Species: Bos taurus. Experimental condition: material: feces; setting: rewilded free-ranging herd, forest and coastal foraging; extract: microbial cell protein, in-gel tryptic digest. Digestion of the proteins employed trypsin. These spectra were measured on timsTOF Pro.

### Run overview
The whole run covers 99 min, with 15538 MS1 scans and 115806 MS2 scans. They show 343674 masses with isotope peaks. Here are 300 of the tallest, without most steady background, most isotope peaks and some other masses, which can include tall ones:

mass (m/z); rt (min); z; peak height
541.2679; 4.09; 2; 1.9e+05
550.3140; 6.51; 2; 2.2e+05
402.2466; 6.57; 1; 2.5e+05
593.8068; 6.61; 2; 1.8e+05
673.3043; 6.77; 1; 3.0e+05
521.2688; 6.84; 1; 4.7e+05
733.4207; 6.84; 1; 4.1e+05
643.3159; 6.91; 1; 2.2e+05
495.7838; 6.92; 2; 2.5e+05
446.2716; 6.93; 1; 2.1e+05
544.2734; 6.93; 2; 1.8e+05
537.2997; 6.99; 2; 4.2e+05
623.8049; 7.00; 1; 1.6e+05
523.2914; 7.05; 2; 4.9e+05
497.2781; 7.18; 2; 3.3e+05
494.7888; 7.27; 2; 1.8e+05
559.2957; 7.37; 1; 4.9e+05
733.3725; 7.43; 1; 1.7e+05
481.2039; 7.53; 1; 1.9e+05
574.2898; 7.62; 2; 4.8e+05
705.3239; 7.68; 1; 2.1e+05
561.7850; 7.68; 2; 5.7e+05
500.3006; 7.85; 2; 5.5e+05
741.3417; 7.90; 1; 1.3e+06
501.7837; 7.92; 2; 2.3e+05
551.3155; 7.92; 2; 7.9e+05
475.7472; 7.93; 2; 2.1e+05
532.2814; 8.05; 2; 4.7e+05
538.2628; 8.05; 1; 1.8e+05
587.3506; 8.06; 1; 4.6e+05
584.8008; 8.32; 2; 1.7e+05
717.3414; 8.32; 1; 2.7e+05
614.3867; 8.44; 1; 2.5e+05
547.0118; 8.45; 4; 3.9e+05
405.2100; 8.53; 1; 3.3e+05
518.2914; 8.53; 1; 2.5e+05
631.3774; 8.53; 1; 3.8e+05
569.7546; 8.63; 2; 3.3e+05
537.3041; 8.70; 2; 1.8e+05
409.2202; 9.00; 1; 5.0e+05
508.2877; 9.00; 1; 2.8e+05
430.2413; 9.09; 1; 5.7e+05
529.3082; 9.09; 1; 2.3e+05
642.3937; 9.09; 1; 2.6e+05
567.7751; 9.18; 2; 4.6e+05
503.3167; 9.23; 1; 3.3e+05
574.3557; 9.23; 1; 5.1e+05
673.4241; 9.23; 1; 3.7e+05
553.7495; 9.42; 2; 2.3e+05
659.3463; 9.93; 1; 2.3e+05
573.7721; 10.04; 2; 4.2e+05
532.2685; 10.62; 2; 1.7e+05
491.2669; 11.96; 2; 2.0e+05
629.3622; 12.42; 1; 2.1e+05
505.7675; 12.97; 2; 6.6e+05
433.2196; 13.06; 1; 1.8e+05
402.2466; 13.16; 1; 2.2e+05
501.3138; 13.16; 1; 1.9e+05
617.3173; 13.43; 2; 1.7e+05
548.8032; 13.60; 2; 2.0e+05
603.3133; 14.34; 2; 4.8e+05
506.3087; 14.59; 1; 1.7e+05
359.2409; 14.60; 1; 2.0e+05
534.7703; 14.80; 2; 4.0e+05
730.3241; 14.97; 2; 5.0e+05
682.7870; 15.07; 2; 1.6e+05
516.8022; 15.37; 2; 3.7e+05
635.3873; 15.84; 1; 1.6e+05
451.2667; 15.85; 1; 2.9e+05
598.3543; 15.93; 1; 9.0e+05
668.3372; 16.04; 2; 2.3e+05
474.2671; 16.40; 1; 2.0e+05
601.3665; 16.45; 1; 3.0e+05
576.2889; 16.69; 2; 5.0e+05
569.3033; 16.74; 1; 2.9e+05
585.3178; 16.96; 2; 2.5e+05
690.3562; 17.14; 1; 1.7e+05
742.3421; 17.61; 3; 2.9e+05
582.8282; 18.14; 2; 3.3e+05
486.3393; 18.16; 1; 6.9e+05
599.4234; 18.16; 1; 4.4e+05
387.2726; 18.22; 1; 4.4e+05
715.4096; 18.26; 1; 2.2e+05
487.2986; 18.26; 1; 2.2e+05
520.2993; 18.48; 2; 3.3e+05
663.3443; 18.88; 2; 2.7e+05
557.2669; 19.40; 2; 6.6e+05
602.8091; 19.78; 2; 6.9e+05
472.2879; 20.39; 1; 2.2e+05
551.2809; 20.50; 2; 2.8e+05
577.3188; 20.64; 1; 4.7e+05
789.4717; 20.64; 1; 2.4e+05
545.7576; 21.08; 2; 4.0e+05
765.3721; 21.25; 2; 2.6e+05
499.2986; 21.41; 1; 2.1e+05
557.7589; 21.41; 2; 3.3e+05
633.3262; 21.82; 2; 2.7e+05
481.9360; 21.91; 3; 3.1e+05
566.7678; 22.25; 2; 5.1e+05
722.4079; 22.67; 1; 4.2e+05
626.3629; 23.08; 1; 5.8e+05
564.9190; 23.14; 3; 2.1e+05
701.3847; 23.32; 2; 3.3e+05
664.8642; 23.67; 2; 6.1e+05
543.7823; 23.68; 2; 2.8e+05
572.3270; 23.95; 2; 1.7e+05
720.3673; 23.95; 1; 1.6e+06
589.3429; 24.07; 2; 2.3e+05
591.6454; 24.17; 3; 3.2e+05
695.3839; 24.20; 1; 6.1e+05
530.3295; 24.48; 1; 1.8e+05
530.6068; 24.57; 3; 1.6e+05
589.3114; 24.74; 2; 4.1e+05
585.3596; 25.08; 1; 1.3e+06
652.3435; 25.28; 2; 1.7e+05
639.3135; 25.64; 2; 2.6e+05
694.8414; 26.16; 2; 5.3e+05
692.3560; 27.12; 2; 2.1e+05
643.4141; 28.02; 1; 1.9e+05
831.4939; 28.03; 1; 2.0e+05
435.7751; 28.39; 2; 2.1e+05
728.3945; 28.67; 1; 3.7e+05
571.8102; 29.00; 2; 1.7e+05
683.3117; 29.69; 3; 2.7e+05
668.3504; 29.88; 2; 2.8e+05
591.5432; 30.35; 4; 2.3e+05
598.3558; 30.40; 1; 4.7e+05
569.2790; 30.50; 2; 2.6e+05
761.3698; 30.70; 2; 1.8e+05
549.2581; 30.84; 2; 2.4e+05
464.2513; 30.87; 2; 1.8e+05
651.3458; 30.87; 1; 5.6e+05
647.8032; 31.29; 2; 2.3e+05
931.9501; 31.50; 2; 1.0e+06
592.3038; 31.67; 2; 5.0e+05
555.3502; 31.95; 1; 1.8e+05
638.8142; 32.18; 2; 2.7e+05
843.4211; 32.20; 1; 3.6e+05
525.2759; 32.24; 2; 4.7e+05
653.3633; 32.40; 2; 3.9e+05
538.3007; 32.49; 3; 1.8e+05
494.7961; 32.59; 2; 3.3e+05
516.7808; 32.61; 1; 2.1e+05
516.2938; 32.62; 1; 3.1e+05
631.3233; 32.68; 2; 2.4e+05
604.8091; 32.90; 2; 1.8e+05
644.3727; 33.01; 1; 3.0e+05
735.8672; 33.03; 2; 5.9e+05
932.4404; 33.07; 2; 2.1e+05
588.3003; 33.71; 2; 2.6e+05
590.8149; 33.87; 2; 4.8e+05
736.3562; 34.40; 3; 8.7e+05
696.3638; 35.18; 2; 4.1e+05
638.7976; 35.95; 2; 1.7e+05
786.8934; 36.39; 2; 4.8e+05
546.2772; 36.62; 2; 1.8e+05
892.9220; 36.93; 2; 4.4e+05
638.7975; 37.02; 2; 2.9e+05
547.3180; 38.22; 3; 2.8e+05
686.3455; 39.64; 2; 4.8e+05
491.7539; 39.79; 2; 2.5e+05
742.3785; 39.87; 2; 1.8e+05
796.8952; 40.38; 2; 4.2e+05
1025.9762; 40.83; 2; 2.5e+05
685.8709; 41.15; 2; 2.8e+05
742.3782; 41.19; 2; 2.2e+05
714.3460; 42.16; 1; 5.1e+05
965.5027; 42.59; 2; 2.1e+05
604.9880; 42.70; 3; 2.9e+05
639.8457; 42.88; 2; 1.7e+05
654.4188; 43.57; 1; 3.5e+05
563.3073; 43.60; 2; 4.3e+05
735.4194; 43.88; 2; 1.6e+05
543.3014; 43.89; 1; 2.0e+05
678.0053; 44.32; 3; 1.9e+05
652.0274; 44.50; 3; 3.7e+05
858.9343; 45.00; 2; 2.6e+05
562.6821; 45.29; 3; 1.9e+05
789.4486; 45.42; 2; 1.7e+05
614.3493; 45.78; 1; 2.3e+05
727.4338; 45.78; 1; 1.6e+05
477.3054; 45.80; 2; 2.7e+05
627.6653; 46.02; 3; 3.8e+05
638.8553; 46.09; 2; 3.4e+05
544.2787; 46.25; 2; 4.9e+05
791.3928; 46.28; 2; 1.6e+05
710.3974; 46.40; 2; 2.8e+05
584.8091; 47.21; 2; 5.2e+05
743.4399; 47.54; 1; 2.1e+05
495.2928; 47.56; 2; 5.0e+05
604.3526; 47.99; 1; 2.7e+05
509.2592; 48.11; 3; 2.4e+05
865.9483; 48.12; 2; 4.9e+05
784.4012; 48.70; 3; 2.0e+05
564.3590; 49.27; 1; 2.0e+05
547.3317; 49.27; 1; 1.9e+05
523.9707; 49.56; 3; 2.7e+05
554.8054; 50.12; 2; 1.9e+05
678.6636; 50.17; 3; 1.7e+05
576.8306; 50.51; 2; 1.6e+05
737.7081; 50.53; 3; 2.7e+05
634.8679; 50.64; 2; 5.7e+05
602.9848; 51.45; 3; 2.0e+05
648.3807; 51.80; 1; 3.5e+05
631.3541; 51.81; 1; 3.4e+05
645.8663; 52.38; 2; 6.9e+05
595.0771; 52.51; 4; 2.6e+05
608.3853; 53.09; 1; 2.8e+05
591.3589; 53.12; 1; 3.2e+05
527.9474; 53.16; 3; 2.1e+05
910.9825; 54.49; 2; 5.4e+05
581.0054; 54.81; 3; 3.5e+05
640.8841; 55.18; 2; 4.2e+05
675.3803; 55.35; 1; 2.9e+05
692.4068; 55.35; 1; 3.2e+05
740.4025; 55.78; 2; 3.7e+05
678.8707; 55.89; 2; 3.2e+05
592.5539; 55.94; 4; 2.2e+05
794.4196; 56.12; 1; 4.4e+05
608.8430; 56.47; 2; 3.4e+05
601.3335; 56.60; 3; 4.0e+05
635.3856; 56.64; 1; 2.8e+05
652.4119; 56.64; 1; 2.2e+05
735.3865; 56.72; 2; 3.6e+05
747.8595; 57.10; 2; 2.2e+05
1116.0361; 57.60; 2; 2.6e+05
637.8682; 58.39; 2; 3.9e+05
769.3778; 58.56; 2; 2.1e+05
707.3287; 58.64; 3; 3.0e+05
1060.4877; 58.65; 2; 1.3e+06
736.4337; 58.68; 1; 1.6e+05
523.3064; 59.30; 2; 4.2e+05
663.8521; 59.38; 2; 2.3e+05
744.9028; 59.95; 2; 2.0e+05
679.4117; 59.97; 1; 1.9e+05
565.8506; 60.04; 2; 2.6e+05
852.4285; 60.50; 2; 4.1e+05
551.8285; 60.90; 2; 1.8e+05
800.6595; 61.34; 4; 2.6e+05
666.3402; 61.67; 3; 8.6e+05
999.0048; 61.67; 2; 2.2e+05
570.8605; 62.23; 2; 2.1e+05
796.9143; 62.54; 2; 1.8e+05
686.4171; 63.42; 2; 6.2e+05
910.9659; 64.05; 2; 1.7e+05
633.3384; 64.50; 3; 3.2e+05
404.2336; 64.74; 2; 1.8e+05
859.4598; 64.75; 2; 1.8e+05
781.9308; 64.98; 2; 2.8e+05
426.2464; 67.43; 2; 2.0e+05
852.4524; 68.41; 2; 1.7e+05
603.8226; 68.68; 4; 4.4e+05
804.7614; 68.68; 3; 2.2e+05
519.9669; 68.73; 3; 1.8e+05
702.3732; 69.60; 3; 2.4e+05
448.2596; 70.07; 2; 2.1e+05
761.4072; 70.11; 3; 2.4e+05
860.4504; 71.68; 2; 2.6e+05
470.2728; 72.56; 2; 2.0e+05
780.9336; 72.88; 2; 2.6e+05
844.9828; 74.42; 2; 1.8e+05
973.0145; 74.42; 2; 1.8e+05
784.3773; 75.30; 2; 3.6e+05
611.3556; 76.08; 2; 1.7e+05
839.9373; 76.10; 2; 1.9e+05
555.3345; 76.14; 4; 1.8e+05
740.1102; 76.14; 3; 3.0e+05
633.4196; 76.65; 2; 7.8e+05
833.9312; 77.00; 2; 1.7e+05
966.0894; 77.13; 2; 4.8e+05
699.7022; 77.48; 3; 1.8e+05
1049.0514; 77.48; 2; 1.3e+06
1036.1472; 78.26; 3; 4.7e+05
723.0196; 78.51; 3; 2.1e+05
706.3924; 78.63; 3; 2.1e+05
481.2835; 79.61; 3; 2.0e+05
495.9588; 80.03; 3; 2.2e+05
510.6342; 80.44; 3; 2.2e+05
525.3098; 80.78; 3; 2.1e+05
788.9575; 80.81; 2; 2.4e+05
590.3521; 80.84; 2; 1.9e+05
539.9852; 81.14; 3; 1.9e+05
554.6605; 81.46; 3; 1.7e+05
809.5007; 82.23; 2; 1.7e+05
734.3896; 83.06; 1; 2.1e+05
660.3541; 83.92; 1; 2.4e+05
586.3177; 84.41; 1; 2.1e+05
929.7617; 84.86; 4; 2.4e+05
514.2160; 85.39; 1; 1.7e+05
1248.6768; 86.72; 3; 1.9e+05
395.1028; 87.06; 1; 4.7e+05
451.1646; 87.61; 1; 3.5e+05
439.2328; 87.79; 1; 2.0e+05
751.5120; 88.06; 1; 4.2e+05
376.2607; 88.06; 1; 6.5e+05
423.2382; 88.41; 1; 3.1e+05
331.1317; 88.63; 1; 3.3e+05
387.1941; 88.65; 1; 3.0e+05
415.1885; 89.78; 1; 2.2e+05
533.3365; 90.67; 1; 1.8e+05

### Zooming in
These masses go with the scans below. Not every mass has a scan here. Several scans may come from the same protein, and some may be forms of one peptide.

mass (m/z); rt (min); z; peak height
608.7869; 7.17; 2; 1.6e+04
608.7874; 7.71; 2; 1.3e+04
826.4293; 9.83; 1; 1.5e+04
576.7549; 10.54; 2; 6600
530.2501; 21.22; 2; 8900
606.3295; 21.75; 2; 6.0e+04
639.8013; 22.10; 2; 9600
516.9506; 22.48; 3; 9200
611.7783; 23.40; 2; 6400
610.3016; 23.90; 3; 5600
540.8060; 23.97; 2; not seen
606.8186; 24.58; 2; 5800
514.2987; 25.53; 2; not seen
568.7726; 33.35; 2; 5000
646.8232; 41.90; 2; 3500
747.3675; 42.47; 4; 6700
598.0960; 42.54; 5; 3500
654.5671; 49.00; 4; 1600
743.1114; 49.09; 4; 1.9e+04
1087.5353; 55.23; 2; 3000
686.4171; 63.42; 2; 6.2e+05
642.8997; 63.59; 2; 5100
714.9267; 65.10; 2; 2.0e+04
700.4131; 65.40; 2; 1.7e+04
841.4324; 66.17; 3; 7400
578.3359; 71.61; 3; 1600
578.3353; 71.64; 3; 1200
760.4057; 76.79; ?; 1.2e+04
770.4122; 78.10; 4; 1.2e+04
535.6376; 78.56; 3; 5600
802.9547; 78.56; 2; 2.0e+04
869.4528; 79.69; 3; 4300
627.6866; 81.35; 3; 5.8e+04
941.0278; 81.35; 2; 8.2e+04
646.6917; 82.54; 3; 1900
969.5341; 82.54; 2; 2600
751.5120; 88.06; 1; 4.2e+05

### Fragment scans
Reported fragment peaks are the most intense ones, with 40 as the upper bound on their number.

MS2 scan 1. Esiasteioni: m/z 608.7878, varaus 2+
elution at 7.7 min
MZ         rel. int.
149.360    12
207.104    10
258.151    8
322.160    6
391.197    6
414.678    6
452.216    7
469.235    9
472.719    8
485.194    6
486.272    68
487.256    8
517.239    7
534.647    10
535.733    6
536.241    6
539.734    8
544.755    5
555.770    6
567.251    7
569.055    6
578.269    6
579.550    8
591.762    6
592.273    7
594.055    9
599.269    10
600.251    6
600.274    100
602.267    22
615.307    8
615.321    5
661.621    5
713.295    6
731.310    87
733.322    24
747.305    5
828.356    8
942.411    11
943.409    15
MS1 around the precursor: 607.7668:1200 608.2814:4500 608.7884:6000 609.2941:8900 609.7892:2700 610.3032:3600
Top hit: NRW[Oxidation]EEPNQK
Match probability: 0.40
Next best: none close
Protein: Complement C3 (C3, Q2UVX4), if the peptide is right
Ion assignments: 600.274: precursor-NH3++, 731.310: b5, 486.272: y4, 602.267: b4, 942.411: b7, 469.235: y4-NH3, 828.356: b6, 615.307: y5, 713.295: b5-H2O, 414.678: b6++, 535.733: b8++

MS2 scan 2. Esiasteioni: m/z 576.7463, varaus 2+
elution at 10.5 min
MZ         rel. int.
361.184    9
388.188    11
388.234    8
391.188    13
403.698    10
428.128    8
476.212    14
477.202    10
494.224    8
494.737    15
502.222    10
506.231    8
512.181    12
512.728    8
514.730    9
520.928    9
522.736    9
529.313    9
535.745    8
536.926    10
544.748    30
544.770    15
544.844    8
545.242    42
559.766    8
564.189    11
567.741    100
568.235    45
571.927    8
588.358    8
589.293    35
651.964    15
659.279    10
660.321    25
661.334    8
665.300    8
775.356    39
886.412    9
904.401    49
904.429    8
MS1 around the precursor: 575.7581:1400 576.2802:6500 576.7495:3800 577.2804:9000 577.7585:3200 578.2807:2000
Top hit: M[Oxidation]TEDAIDGER
Match probability: 0.99
Next best: none close
Protein: Complement C3 (C3, Q2UVX4)
Ion assignments: 567.741: precursor-H2O++, 904.401: y8, 568.235: precursor-NH3++, 775.356: y7, 589.293: y5, 544.748: precursor-CH4SO++, 660.321: y6, 476.212: y4, 564.189: b5, 388.188: y7++, 659.279: b6-H2O, 361.184: y3, 494.224: y9-H2O++

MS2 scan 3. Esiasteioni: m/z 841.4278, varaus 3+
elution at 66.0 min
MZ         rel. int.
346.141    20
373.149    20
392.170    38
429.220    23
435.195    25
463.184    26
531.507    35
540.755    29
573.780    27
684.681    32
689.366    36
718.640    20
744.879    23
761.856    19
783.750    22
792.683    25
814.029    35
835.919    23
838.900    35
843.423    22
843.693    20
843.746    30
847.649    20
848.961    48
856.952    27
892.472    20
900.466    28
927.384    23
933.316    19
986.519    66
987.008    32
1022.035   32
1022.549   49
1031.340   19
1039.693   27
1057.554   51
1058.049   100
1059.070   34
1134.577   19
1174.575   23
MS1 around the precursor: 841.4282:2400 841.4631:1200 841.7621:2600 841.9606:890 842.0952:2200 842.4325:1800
Top hit: SSAYAAFQYRPPSTW[Oxidation]LTAYVVK
Match probability: 0.30
Next best: none close
Protein: Complement C3 (C3, Q2UVX4), if the peptide is right
Ion assignments: 1058.049: y18++ iso1, 986.519: y16++, 1057.554: y18++, 848.961: y14++, 689.366: y12++, 1022.035: y17++

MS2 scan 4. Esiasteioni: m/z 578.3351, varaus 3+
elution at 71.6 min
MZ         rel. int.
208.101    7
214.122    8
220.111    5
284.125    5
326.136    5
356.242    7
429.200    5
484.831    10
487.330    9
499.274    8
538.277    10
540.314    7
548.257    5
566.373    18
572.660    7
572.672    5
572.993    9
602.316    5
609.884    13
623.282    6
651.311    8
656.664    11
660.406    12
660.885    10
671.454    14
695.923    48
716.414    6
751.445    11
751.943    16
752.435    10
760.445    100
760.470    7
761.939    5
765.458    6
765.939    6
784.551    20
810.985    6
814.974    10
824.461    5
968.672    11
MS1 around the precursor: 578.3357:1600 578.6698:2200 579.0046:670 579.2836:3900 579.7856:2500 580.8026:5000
Top hit: NVEATSYALLALLARK
Match probability: 0.99
Next best: none close
Protein: Complement C3 (C3, Q2UVX4)
Ion assignments: 760.445: y14++, 695.923: y13++, 784.551: y7, 566.373: y10++, 751.943: y14-NH3++, 671.454: y6, 609.884: y11++, 660.406: y12++, 968.672: y9, 751.445: y14-H2O++, 484.831: y9++, 572.993: precursor-NH3+++ iso1, 487.330: y4, 214.122: b2, 356.242: y3-H2O, 572.660: precursor-NH3+++, 326.136: b3-NH3

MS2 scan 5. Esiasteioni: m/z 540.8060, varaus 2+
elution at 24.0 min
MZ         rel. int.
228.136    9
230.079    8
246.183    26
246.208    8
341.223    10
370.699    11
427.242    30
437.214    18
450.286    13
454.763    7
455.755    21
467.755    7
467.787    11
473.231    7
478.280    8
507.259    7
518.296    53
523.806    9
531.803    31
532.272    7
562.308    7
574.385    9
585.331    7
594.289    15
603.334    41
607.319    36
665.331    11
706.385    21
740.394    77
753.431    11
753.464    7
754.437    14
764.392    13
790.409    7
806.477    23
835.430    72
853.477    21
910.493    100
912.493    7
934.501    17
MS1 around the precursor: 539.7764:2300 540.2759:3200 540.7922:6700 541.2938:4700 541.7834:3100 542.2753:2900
Top hit: [Carbamidomethyl]-IGLHEVEVK
Match probability: 0.85
Next best: none close
Protein: Complement C3 (C3, Q2UVX4)
Ion assignments: 910.493: y8, 740.394: y6, 835.430: b7, 603.334: y5, 607.319: b5, 531.803: precursor-H2O++, 427.242: y7++, 246.183: y2, 706.385: b6, 455.755: y8++, 853.477: y7, 437.214: internal-GLHE, 934.501: b8, 450.286: a4, 370.699: y6++, 341.223: b3, 228.136: b2, 478.280: b4, 467.755: b8++, 585.331: y5-H2O

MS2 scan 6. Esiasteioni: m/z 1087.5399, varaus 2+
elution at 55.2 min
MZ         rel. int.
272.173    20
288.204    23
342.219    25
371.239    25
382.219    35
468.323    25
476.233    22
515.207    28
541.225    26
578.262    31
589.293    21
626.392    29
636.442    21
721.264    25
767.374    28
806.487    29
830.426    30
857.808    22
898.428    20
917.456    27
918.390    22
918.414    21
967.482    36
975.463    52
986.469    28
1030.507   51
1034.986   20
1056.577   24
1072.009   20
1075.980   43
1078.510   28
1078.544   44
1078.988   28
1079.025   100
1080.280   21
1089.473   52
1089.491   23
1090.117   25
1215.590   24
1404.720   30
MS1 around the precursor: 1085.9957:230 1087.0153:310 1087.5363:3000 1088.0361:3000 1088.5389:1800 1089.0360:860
Top hit: no reliable match

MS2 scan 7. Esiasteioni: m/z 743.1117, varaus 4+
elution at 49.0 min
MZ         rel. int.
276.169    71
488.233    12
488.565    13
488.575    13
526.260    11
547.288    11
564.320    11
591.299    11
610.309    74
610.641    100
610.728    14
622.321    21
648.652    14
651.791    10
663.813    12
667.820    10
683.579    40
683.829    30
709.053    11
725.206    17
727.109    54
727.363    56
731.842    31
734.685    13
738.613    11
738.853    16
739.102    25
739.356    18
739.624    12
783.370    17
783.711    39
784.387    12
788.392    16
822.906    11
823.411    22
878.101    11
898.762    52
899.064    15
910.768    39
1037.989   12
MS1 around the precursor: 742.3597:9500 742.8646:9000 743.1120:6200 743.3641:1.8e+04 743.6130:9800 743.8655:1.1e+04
Top hit: [Gln->pyro-Glu]-QKPDGIFQEDGPVIHQEM[Oxidation]IGGFRDTR
Match probability: 0.90
Next best: none close
Protein: Complement C3 (C3, Q2UVX4)
Ion assignments: 610.641: y16+++ iso1, 610.309: y16+++, 276.169: y2, 727.363: precursor-CH4SO++++ iso1, 727.109: precursor-CH4SO++++, 898.762: b24+++, 910.768: y24+++, 783.711: y20+++ iso1, 731.842: y12++, 739.102: precursor-NH3++++ iso1, 622.321: b6, 739.356: precursor-NH3++++ iso2, 783.370: y20+++, 788.392: y13++, 738.853: precursor-NH3++++, 648.652: y17+++, 488.565: y12+++ iso1, 488.233: y12+++, 738.613: precursor-H2O++++, 591.299: y15+++, 526.260: y9-NH3++, 547.288: y4, 822.906: b15++

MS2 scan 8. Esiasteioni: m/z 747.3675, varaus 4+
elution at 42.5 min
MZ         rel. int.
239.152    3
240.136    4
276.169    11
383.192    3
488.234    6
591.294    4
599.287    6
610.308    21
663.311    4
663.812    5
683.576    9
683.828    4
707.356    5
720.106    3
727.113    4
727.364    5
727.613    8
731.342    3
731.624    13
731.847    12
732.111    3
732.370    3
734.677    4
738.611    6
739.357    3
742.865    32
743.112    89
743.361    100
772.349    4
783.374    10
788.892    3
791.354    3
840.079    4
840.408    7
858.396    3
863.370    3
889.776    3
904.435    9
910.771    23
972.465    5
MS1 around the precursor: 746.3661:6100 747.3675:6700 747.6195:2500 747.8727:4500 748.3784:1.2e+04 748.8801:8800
Compared with scan 7, this peptide measures about 17.02 Da heavier. Shared peaks include that scan's y2, y12++, y12+++, y15+++, y16+++, y20+++ and y24+++. Shifted by that mass, divided by the ion's charge: that scan's b24+++ to 904.435.
Top hit: QKPDGIFQEDGPVIHQEM[Oxidation]IGGFRDTR
Match probability: 0.90
Next best: none close
Protein: Complement C3 (C3, Q2UVX4)
Ion assignments: 743.361: precursor-NH3++++ iso1, 743.112: precursor-NH3++++, 742.865: precursor-H2O++++, 910.771: y24+++, 610.308: y16+++, 731.847: y12++, 276.169: y2, 783.374: y20+++, 904.435: b24+++, 840.408: y22+++ iso1, 488.234: y12+++, 599.287: y10++, 663.812: y11++ iso1, 972.465: y17++, 840.079: y22+++, 663.311: y11++, 591.294: y15+++, 240.136: b2-NH3, 239.152: b2-H2O, 383.192: internal-PDGI

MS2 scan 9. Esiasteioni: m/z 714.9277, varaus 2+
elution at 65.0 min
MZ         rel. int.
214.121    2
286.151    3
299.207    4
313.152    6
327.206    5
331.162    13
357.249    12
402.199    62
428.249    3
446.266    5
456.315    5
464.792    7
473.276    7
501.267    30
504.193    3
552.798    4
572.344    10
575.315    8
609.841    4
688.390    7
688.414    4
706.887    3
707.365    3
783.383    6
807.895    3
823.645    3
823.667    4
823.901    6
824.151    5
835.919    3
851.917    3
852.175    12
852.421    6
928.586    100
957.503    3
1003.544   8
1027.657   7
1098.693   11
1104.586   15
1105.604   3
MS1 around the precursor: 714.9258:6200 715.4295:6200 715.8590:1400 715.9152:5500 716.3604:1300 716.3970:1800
Top hit: [Carbamidomethyl]-SSVAVPYVIVPLK
Match probability: 0.40
Next best: none close
Protein: Complement C3 (C3, Q2UVX4), if the peptide is right
Ion assignments: 928.586: y8, 402.199: b4, 501.267: b5, 331.162: b3, 357.249: y3, 1098.693: y10, 572.344: internal-PYVIV, 473.276: a5, 1027.657: y9, 313.152: b3-H2O, 456.315: y4

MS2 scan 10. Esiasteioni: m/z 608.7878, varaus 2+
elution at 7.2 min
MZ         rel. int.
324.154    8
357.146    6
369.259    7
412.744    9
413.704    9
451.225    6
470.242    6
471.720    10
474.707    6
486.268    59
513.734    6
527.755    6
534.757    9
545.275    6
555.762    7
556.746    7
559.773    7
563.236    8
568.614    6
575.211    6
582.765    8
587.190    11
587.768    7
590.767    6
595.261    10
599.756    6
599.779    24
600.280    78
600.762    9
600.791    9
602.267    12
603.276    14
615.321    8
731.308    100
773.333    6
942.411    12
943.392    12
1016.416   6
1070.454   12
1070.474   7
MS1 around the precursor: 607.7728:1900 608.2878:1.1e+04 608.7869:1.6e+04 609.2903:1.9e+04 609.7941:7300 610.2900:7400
Top hit: NRW[Oxidation]EEPNQK
Match probability: 0.45
Next best: none close
Protein: Complement C3 (C3, Q2UVX4), if the peptide is right
Ion assignments: 731.308: b5, 600.280: precursor-NH3++, 486.268: y4, 599.779: precursor-H2O++, 602.267: b4, 942.411: b7, 615.321: y5, 1070.474: b8

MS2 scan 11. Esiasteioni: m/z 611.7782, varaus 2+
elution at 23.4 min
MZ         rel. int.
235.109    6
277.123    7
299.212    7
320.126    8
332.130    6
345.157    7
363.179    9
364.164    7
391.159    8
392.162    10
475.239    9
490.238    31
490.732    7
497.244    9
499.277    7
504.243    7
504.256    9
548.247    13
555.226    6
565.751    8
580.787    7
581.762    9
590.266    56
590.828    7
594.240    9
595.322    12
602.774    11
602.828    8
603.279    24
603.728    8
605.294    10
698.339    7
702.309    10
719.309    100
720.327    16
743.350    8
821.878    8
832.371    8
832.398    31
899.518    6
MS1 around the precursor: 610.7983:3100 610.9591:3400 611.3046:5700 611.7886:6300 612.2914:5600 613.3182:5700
Top hit: AGDFLEN[Deamidated]HYR
Match probability: 0.99
Next best: none close
Protein: Complement C3 (C3, Q2UVX4)
Ion assignments: 719.309: y5, 590.266: y4, 832.398: y6, 490.238: y7++, 602.774: precursor-H2O++, 475.239: y3, 391.159: b4, 504.243: b5

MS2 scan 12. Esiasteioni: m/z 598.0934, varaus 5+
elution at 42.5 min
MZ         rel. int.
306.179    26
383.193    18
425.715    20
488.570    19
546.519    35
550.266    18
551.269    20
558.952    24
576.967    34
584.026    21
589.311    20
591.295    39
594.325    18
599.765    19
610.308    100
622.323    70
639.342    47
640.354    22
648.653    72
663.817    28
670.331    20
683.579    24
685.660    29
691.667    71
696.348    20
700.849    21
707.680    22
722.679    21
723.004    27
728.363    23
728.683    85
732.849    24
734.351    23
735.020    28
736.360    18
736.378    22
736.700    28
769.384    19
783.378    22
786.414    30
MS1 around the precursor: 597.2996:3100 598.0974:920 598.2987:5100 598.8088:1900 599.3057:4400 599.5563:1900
Same neutral mass as scan 8, in a different charge state and at about the same time. Shared peaks include scan 8's y15+++, y16+++ and y20+++.
Top hit: QKPDGIFQEDGPVIHQEM[Oxidation]IGGFRDTR
Match probability: 0.90
Next best: none close
Protein: Complement C3 (C3, Q2UVX4)
Ion assignments: 610.308: y16+++, 648.653: y17+++, 691.667: y18+++, 622.323: b6-NH3, 639.342: b6, 591.295: y15+++, 786.414: b7, 558.952: y14+++, 734.351: y19+++, 783.378: y20+++, 599.765: b11-NH3++, 769.384: b7-NH3, 383.193: internal-PDGI

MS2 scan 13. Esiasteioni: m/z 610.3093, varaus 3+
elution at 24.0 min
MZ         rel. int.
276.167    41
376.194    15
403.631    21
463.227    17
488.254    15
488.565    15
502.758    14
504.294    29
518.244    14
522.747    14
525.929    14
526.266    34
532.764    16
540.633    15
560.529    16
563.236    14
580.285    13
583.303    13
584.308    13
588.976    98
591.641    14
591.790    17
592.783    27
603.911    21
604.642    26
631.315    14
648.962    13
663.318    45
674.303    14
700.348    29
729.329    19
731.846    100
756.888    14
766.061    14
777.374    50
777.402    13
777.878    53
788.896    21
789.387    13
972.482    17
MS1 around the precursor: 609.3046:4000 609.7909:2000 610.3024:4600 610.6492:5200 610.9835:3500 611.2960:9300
Relative to scan 8, the neutral mass is about 1157.53 Da lighter. Recurring here: scan 8's y2, y11++ and y12++.
Top hit: GPVIHQEM[Oxidation]IGGFRDTR
Match probability: 0.75
Next best: none close
Protein: Complement C3 (C3, Q2UVX4), if the peptide is right
Ion assignments: 731.846: y12++, 588.976: precursor-CH4SO+++, 777.878: b14++ iso1, 777.374: b14++, 663.318: y11++, 276.167: y2, 504.294: b5, 604.642: precursor-NH3+++, 376.194: y6++, 525.929: y13+++, 631.315: y11-CH4SO++

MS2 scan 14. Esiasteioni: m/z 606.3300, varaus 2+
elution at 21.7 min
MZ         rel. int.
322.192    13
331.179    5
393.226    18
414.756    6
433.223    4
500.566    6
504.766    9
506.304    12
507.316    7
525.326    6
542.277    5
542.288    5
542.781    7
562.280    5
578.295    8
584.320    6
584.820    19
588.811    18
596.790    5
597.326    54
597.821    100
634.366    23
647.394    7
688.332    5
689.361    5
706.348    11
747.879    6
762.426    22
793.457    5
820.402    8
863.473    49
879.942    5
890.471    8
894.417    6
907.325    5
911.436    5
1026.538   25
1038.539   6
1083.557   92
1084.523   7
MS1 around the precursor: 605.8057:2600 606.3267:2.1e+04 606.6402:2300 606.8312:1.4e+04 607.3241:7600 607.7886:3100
Top hit: KGYTQQLAFR
Match probability: 0.99
Next best: none close
Protein: Complement C3 (C3, Q2UVX4)
Ion assignments: 597.821: precursor-NH3++, 1083.557: y9, 597.326: precursor-H2O++, 863.473: y7, 1026.538: y8, 634.366: y5, 762.426: y6, 393.226: y3, 322.192: y2, 506.304: y4, 706.348: b6, 504.766: y8-H2O++, 890.471: b8, 578.295: b5, 542.288: y9++, 331.179: b3-H2O, 688.332: b6-H2O

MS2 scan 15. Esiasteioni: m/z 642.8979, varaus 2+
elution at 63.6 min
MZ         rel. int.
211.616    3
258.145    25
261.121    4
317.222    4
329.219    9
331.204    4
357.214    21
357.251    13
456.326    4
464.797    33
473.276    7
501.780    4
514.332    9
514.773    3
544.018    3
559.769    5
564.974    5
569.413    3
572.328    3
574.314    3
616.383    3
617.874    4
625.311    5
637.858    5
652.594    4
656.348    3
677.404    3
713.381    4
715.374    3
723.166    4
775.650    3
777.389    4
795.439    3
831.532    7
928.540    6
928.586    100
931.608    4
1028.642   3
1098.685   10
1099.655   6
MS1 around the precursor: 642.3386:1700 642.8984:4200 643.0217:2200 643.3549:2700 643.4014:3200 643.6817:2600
Top hit: SVAVPYVIVPLK
Match probability: 0.99
Next best: none close
Protein: Complement C3 (C3, Q2UVX4)
Ion assignments: 928.586: y8, 464.797: y8++, 258.145: b3, 357.214: b4, 357.251: y3, 1098.685: y10, 329.219: a4, 514.332: y9++, 473.276: internal-PYVI, 831.532: y7, 928.540: b9, 261.121: internal-PY

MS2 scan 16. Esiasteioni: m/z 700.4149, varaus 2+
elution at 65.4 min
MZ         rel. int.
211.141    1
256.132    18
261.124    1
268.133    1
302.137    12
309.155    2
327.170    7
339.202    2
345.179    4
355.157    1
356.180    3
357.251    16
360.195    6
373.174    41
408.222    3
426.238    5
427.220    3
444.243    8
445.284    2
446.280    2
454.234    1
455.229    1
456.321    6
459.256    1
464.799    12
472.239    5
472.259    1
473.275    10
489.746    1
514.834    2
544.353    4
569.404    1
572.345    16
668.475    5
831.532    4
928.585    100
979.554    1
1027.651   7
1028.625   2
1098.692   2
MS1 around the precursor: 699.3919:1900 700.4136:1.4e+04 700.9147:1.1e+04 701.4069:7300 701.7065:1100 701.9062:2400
Top hit: S[Formyl]SVAVPYVIVPLK
Match probability: 0.35
Next best: SS[Formyl]VAVPYVIVPLK, 0.35; [Formyl]-SSVAVPYVIVPLK, 0.20
Protein: Complement C3 (C3, Q2UVX4)
Ion assignments (first sequence): 928.585: y8, 373.174: b4, 572.345: internal-PYVIV, 357.251: y3, 464.799: y8++, 302.137: b3, 473.275: internal-PYVI, 444.243: a5, 1027.651: y9, 360.195: internal-VPY, 456.321: y4, 472.239: b5, 668.475: y6, 345.179: a4, 831.532: y7, 1098.692: y10, 569.404: y5, 355.157: b4-H2O, 261.124: internal-PY, 454.234: b5-H2O

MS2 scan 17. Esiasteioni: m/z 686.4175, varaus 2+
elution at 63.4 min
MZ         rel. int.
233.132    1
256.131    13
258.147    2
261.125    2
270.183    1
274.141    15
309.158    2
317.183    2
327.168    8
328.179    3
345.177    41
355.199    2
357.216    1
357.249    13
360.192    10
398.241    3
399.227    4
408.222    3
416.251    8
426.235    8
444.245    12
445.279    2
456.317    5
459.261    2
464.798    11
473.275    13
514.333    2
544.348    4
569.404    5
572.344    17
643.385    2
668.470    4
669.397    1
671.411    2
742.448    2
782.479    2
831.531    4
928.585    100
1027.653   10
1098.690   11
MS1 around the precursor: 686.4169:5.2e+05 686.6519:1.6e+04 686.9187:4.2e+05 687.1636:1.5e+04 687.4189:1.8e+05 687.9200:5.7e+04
Against scan 15, the neutral mass is about 87.04 Da heavier. Shared peaks include scan 15's y3, y7, y8, y8++, y9++ and y10. Moved by the same mass: scan 15's b3 to 345.177 (b4 here), b4 to 444.245 (b5 here).
Top hit: SSVAVPYVIVPLK
Match probability: 0.99
Next best: none close
Protein: Complement C3 (C3, Q2UVX4)
Ion assignments: 928.585: y8, 345.177: b4, 572.344: internal-PYVIV, 274.141: b3, 357.249: y3, 473.275: internal-PYVI, 256.131: b3-H2O, 444.245: b5, 464.798: y8++, 1098.690: y10, 360.192: internal-VPY, 1027.653: y9, 426.235: b5-H2O, 416.251: a5, 327.168: b4-H2O, 456.317: y4, 569.404: y5, 831.531: y7, 668.470: y6, 317.183: a4, 261.125: internal-PY, 514.333: y9++, 258.147: internal-SVA, 459.261: internal-VPYV, 669.397: internal-PYVIVP, 270.183: internal-VAV

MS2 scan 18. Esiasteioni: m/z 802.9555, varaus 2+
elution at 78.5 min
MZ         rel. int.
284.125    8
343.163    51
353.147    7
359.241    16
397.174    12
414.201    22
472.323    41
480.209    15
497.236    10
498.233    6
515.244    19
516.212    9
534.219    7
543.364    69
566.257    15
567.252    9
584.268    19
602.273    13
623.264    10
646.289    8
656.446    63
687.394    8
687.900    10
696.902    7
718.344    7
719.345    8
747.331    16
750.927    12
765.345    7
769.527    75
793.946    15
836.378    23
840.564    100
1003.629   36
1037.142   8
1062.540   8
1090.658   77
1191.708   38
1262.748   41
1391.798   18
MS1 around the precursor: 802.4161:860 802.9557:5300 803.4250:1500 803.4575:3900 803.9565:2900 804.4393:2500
Top hit: NVEATSYALLALLAR
Match probability: 0.99
Next best: none close
Protein: Complement C3 (C3, Q2UVX4)
Ion assignments: 840.564: y8, 1090.658: y10, 769.527: y7, 543.364: y5, 656.446: y6, 343.163: b3, 472.323: y4, 1262.748: y12, 1191.708: y11, 1003.629: y9, 836.378: b8, 414.201: b4, 584.268: b6-H2O, 515.244: b5, 1391.798: y13, 747.331: b7-H2O, 359.241: y3, 793.946: precursor-H2O++, 602.273: b6, 397.174: b4-NH3, 497.236: b5-H2O, 687.900: y13-H2O++ iso1, 687.394: y13-H2O++, 1062.540: b10, 765.345: b7

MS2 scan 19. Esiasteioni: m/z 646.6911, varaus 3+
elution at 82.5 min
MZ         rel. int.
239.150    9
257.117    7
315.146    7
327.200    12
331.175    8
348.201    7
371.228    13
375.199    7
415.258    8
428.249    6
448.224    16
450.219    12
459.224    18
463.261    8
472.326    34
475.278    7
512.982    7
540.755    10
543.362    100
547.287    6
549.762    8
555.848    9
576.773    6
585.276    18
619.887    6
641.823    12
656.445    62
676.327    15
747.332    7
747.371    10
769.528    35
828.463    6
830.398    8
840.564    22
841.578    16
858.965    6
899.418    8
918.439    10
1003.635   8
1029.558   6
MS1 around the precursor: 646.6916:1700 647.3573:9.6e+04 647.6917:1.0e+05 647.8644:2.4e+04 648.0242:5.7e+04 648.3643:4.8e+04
Compared with scan 18, the neutral mass is about 333.16 Da heavier. The peaks in common include scan 18's y4, y5, y6, y7, y8 and y9. Moved by the same mass: that scan's b3 to 676.327 (b5 here), b4 to 747.371 (b6 here).
Top hit: [Carbamidomethyl]-LYNVEATSYALLALLAR
Match probability: 0.65
Next best: none close
Protein: Complement C3 (C3, Q2UVX4), if the peptide is right
Ion assignments: 543.362: y5, 656.445: y6, 769.528: y7, 472.326: y4, 840.564: y8, 448.224: b3, 676.327: b5, 747.371: b6, 1003.635: y9, 830.398: b7-H2O, 547.287: b4

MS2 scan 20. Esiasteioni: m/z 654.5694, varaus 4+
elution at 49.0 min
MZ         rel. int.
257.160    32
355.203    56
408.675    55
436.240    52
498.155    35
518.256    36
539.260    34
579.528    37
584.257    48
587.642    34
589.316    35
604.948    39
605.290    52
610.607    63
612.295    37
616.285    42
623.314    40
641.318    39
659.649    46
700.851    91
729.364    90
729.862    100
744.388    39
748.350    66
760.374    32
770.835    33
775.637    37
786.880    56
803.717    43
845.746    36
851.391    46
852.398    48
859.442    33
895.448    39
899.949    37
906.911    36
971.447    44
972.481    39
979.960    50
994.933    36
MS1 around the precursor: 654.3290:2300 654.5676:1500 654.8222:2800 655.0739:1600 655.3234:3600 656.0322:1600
Top hit: QKPDGIFQEDGPVIHQ[Deamidated]EM[Oxidation]IGGFR
Match probability: 0.50
Next best: none close
Protein: Complement C3 (C3, Q2UVX4), if the peptide is right
Ion assignments: 729.862: y13++ iso1, 700.851: y12++, 729.364: y13++, 786.880: y14++, 979.960: y17-H2O++, 659.649: y17+++, 851.391: y15++, 906.911: y16-NH3++, 257.160: b2

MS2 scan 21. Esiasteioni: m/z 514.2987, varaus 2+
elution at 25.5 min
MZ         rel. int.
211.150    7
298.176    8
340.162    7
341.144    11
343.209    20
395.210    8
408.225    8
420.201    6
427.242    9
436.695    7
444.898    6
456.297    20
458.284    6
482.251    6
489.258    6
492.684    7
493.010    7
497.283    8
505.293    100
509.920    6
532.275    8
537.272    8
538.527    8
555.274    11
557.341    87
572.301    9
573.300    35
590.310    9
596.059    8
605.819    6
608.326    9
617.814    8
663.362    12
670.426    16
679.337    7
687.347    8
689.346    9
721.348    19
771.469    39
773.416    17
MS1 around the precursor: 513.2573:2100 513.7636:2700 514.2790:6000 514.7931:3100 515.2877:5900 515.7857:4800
Top hit: QQTITIPAR
Match probability: 0.99
Next best: none close
Protein: Complement C3 (C3, Q2UVX4)
Ion assignments: 505.293: precursor-H2O++, 557.341: y5, 771.469: y7, 456.297: y4, 343.209: y3, 670.426: y6, 555.274: b5-NH3, 341.144: b3-NH3, 572.301: b5, 340.162: b3-H2O

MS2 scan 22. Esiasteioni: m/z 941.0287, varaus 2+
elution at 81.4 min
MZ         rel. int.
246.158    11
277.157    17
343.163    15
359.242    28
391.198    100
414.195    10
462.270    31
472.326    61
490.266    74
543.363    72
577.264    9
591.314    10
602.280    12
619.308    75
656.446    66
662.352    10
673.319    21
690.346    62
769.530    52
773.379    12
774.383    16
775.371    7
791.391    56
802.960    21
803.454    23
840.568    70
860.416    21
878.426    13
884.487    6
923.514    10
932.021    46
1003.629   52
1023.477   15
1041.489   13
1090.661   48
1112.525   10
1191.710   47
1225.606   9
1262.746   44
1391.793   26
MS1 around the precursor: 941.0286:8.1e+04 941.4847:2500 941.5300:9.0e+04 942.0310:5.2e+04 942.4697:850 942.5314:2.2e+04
Compared with scan 18, this peptide measures about 276.15 Da heavier. The peaks in common include that scan's y6, y7, y8, y9, y10, y11, y12 and y13. Shifted by that mass: that scan's b3 to 619.308 (b5 here), b4 to 690.346 (b6 here), b5 to 791.391 (b7 here), b6 to 878.426 (b8 here), b7 to 1041.489 (b9 here).
Top hit: LYNVEATSYALLALLAR
Match probability: 0.99
Next best: none close
Protein: Complement C3 (C3, Q2UVX4)
Ion assignments: 391.198: b3, 619.308: b5, 490.266: b4, 543.363: y5, 840.568: y8, 656.446: y6, 690.346: b6, 472.326: y4, 791.391: b7, 769.530: y7, 1003.629: y9, 1090.661: y10, 1191.710: y11, 932.021: precursor-H2O++, 1262.746: y12, 462.270: a4, 359.242: y3, 1391.793: y13, 860.416: b8-H2O, 673.319: b6-NH3, 802.960: y15++, 277.157: b2, 1023.477: b9-H2O, 343.163: internal-NVE, 878.426: b8, 1041.489: b9, 602.280: b5-NH3, 773.379: b7-H2O, 246.158: y2, 591.314: a5, 662.352: a6, 1112.525: b10, 1225.606: b11, 884.487: y16++

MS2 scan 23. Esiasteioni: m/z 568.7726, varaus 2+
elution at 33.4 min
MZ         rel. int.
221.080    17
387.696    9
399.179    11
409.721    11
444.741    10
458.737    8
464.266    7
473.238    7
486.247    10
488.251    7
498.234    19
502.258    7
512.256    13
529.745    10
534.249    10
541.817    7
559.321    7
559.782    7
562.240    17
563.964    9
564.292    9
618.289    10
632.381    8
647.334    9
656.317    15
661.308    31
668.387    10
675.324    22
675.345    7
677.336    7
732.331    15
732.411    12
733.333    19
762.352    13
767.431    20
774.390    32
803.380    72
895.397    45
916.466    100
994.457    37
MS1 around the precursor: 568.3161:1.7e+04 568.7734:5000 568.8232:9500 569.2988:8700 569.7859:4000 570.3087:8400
Top hit: AAVYNHFISD
Match probability: 0.99
Next best: none close
Protein: Complement C3 (C3, Q2UVX4)
Ion assignments: 916.466: b8, 803.380: b7, 895.397: y7, 994.457: y8, 221.080: y2, 562.240: internal-YNHF, 732.331: y6, 656.317: b6, 399.179: internal-NHF, 618.289: y5, 458.737: b8++, 502.258: b9++

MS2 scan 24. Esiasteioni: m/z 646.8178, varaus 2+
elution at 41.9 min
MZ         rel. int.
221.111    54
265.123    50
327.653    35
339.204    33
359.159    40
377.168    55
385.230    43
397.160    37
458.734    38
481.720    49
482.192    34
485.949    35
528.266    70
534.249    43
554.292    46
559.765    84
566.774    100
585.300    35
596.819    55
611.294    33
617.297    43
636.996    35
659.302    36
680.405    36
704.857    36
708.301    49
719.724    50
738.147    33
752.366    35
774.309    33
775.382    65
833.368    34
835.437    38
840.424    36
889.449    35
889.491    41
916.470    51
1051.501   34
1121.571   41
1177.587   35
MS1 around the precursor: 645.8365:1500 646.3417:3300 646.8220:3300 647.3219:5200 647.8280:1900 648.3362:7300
Top hit: AAVYNHFISDGV
Match probability: 0.35
Next best: none close
Protein: Complement C3 (C3, Q2UVX4), if the peptide is right
Ion assignments: 566.774: y10-H2O++, 559.765: b10++, 377.168: y4, 916.470: b8, 359.159: y4-H2O, 458.734: b8++, 1051.501: y9, 611.294: y11++

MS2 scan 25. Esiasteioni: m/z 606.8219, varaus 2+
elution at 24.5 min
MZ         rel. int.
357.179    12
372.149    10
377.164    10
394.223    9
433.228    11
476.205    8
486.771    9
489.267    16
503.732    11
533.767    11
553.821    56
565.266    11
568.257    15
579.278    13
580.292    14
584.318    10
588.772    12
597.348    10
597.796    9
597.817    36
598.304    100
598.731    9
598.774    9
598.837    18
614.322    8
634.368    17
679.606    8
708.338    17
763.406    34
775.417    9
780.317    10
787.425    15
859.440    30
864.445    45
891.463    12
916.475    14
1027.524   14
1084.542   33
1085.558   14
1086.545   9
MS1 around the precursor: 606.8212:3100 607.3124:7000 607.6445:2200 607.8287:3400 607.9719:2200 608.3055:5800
Compared with scan 14, the neutral mass is about 0.98 Da heavier. Recurring here: scan 14's y5. Shifted by that mass: scan 14's b5 to 579.278, b8 to 891.463, y6 to 763.406, y8 to 1027.524, y9 to 1084.542.
Top hit: KGYTQ[Deamidated]QLAFR
Match probability: 0.99
Next best: none close
Protein: Complement C3 (C3, Q2UVX4)
Ion assignments: 598.304: precursor-NH3++, 597.817: precursor-H2O++, 763.406: y6, 1084.542: y9, 634.368: y5, 1027.524: y8, 579.278: b5, 891.463: b8, 533.767: y9-H2O++

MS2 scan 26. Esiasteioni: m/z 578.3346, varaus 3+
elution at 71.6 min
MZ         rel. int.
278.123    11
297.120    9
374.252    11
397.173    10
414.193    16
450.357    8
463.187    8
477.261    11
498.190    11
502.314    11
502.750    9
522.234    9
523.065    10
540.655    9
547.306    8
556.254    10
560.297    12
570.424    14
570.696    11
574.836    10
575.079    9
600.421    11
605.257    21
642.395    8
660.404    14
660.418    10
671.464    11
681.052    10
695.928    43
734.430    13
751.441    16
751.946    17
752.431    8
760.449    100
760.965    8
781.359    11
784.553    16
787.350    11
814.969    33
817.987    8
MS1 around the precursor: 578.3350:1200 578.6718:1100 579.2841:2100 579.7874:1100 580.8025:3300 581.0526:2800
Same precursor as scan 4 and at about the same time. Shared peaks include scan 4's y6, y7, y12++, y13++ and y14++.
Top hit: NVEATSYALLALLARK
Match probability: 0.90
Next best: none close
Protein: Complement C3 (C3, Q2UVX4)
Ion assignments: 760.449: y14++, 695.928: y13++, 751.946: y14-NH3++, 414.193: b4, 784.553: y7, 751.441: y14-H2O++, 660.404: y12++, 600.421: y5, 374.252: y3, 671.464: y6, 397.173: b4-NH3

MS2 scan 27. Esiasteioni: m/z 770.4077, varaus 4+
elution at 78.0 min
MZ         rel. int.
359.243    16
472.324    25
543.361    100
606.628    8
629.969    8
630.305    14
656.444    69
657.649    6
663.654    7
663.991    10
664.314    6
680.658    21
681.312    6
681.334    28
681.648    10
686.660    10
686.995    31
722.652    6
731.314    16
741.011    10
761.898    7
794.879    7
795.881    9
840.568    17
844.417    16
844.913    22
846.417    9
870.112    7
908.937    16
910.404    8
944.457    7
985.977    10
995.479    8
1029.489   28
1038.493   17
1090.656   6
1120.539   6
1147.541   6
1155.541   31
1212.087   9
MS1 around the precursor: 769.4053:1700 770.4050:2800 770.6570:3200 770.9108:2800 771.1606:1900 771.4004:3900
Compared with scan 22, the neutral mass is about 1197.56 Da heavier. Shared peaks include scan 22's y3, y4, y5, y6, y8 and y10.
Top hit: NRW[Oxidation]EEPNQKLYNVEATSYALLALLAR
Match probability: 0.70
Next best: none close
Protein: Complement C3 (C3, Q2UVX4), if the peptide is right
Ion assignments: 543.361: y5, 656.444: y6, 1155.541: b19++, 1029.489: b17-H2O++, 472.324: y4, 844.913: b13++ iso1, 1038.493: b17++, 840.568: y8, 844.417: b13++, 908.937: b14++, 359.243: y3, 731.314: b5, 630.305: b15+++ iso1, 663.991: b16+++ iso1, 985.977: b16-H2O++, 1212.087: b20++, 629.969: b15+++, 944.457: b15++, 794.879: b12++, 663.654: b16+++, 1090.656: y10

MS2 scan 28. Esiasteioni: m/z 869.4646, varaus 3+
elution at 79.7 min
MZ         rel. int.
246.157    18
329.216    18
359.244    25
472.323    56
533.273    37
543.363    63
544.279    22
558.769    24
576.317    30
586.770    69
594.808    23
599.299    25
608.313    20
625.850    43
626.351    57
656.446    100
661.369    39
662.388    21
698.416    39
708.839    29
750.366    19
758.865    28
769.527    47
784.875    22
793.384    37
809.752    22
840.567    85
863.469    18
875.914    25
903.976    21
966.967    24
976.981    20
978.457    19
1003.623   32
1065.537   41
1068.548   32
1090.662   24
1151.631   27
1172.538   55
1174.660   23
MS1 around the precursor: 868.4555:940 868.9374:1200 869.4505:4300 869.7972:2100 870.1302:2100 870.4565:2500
Compared with scan 22, the neutral mass is about 725.33 Da heavier. The peaks in common include scan 22's y3, y4, y5, y6, y7, y8, y9 and y10.
Top hit: EEPNQKLYNVEATSYALLALLAR
Match probability: 0.99
Next best: none close
Protein: Complement C3 (C3, Q2UVX4)
Ion assignments: 656.446: y6, 840.567: y8, 543.363: y5, 472.323: y4, 769.527: y7, 793.384: b14-H2O++, 1003.623: y9, 758.865: b13++, 599.299: b10-H2O++, 359.244: y3, 966.967: b17-H2O++, 558.769: b9++, 1090.662: y10, 1174.660: y21++, 608.313: b10++, 750.366: b13-NH3++, 246.157: y2, 863.469: precursor-H2O+++

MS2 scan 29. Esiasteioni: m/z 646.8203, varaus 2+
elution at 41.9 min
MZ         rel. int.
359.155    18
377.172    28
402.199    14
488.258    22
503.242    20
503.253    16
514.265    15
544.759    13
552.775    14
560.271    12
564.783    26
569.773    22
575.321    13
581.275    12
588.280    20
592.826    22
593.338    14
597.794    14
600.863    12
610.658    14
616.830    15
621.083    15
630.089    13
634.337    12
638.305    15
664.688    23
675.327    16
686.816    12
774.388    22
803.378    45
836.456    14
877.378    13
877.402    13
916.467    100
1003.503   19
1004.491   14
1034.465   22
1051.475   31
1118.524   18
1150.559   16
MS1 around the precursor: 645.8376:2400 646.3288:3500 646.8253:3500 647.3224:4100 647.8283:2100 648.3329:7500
Relative to scan 23, the neutral mass is about 156.10 Da heavier. Recurring here: that scan's b7 and b8. Moved by the same mass: that scan's y2 to 377.172 (y4 here), y5 to 774.388 (y7 here), y7 to 1051.475 (y9 here), y8 to 1150.559 (y10 here).
Top hit: AAVYNHFISDGV
Match probability: 0.99
Next best: none close
Protein: Complement C3 (C3, Q2UVX4)
Ion assignments: 916.467: b8, 803.378: b7, 1051.475: y9, 377.172: y4, 1034.465: y9-NH3, 774.388: y7, 588.280: b11++, 1003.503: b9, 359.155: y4-H2O, 1118.524: b10, 1150.559: y10, 638.305: precursor-NH3++, 402.199: b7++

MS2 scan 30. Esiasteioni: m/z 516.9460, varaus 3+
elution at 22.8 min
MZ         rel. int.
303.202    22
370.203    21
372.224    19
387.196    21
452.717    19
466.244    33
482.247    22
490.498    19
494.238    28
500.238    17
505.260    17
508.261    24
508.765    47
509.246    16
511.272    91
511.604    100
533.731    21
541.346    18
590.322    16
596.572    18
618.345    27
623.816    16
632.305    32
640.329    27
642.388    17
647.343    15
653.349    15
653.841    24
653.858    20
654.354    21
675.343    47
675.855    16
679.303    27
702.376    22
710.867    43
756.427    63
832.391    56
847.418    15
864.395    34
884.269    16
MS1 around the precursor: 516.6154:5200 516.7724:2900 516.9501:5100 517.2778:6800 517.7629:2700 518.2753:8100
Top hit: KAAVYNHFISDGVK
Match probability: 0.98
Next best: none close
Protein: Complement C3 (C3, Q2UVX4)
Ion assignments: 511.604: precursor-NH3+++ iso1, 511.272: precursor-NH3+++, 675.343: y12++, 508.765: y9++, 710.867: y13++, 466.244: b8++, 618.345: y6, 303.202: y3, 505.260: y5, 623.816: b11++, 647.343: b6

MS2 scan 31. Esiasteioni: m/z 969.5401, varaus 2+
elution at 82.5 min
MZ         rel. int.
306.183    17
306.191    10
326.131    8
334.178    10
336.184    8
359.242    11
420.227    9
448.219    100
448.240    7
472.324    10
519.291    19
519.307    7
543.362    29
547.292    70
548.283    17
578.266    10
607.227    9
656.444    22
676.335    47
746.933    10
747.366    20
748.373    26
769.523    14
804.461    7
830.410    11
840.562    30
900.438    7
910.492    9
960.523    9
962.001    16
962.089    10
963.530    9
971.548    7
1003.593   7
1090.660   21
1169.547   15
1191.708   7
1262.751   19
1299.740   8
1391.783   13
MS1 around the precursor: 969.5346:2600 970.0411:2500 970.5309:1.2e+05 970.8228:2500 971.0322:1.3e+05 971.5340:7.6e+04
Compared with scan 22, the neutral mass is about 57.02 Da heavier. Shared peaks include scan 22's y5, y6, y7, y8, y10, y11, y12 and y13. Moved by the same mass: scan 22's b2 to 334.178, b3 to 448.219, b4 to 547.292, b5 to 676.335, b6 to 747.366.
Top hit: [Carbamidomethyl]-LYNVEATSYALLALLAR
Match probability: 0.75
Next best: none close
Protein: Complement C3 (C3, Q2UVX4), if the peptide is right
Ion assignments: 448.219: b3, 547.292: b4, 676.335: b5, 840.562: y8, 543.362: y5, 656.444: y6, 1090.660: y10, 747.366: b6, 519.291: a4, 1262.751: y12, 306.183: a2, 1169.547: b10, 769.523: y7, 1391.783: y13, 359.242: y3, 830.410: b7-H2O, 472.324: y4, 334.178: b2, 960.523: precursor-H2O++, 420.227: a3, 1191.708: y11

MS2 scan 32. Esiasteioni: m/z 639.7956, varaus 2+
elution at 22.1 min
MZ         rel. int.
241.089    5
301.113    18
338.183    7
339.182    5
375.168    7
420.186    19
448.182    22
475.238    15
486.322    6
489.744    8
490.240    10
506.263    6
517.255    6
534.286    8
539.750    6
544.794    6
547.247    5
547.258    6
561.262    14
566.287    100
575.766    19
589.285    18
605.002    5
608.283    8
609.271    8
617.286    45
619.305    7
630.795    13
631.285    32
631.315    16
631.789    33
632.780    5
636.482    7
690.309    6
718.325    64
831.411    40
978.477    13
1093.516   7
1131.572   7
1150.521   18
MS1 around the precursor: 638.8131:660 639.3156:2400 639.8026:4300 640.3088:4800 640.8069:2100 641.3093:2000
Top hit: [Carbamidomethyl]-AGDFLENHYR
Match probability: 0.85
Next best: none close
Protein: Complement C3 (C3, Q2UVX4)
Ion assignments: 718.325: y5, 831.411: y6, 631.789: precursor-NH3++ iso1, 631.285: precursor-NH3++, 448.182: b4, 420.186: a4, 575.766: y9++, 301.113: b3, 589.285: y4, 1150.521: y9, 475.238: y3, 561.262: b5, 978.477: y7, 630.795: precursor-H2O++, 489.744: y7++, 338.183: y2, 1093.516: y8, 547.258: y8++, 690.309: b6

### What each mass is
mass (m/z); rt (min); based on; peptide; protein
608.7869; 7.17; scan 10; NRW[Oxidation]EEPNQK (only a guess); C3, if the peptide is right
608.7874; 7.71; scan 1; NRW[Oxidation]EEPNQK (only a guess); C3, if the peptide is right
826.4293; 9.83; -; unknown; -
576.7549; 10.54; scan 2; M[Oxidation]TEDAIDGER; C3
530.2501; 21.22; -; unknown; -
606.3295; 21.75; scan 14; KGYTQQLAFR; C3
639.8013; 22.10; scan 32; [Carbamidomethyl]-AGDFLENHYR; C3
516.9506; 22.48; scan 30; KAAVYNHFISDGVK; C3
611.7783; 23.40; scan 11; AGDFLEN[Deamidated]HYR; C3
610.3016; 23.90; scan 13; GPVIHQEM[Oxidation]IGGFRDTR (uncertain); C3, if the peptide is right
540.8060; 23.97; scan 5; [Carbamidomethyl]-IGLHEVEVK; C3
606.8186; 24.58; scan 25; KGYTQ[Deamidated]QLAFR; C3
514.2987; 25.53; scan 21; QQTITIPAR; C3
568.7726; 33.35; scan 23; AAVYNHFISD; C3
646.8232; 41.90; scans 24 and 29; AAVYNHFISDGV; C3
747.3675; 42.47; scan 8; QKPDGIFQEDGPVIHQEM[Oxidation]IGGFRDTR; C3
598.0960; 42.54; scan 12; QKPDGIFQEDGPVIHQEM[Oxidation]IGGFRDTR; C3
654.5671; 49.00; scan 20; QKPDGIFQEDGPVIHQ[Deamidated]EM[Oxidation]IGGFR (uncertain); C3, if the peptide is right
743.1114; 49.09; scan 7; [Gln->pyro-Glu]-QKPDGIFQEDGPVIHQEM[Oxidation]IGGFRDTR; C3
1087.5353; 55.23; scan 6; unknown; -
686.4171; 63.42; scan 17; SSVAVPYVIVPLK; C3
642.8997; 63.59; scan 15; SVAVPYVIVPLK; C3
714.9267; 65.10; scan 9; [Carbamidomethyl]-SSVAVPYVIVPLK (only a guess); C3, if the peptide is right
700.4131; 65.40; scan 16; S[Formyl]SVAVPYVIVPLK (site uncertain); C3
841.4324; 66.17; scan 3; SSAYAAFQYRPPSTW[Oxidation]LTAYVVK (only a guess); C3, if the peptide is right
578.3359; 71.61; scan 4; NVEATSYALLALLARK; C3
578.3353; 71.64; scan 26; NVEATSYALLALLARK; C3
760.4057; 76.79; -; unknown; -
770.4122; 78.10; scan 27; NRW[Oxidation]EEPNQKLYNVEATSYALLALLAR (uncertain); C3, if the peptide is right
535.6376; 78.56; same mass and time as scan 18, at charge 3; NVEATSYALLALLAR; C3
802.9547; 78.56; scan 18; NVEATSYALLALLAR; C3
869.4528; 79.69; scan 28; EEPNQKLYNVEATSYALLALLAR; C3
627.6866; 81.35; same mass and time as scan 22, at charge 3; LYNVEATSYALLALLAR; C3
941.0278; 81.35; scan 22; LYNVEATSYALLALLAR; C3
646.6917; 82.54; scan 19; [Carbamidomethyl]-LYNVEATSYALLALLAR (uncertain); C3, if the peptide is right
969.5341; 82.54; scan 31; [Carbamidomethyl]-LYNVEATSYALLALLAR (uncertain); C3, if the peptide is right
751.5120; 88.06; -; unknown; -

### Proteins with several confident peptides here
- Scans 2, 4, 5, 7, 8, 11, 12, 14, 15, 16, 17, 18, 21, 22, 23, 25, 26, 28, 29, 30 and 32: 15 peptides of Complement C3 (C3, Q2UVX4). These scans cover residues 882-925, 989-998, 1050-1059, 1111-1136, 1171-1180 and 1220-1243 of its 1661 residues. Scans 1, 3, 9, 10, 13, 19, 20, 24, 27 and 31 may belong here too.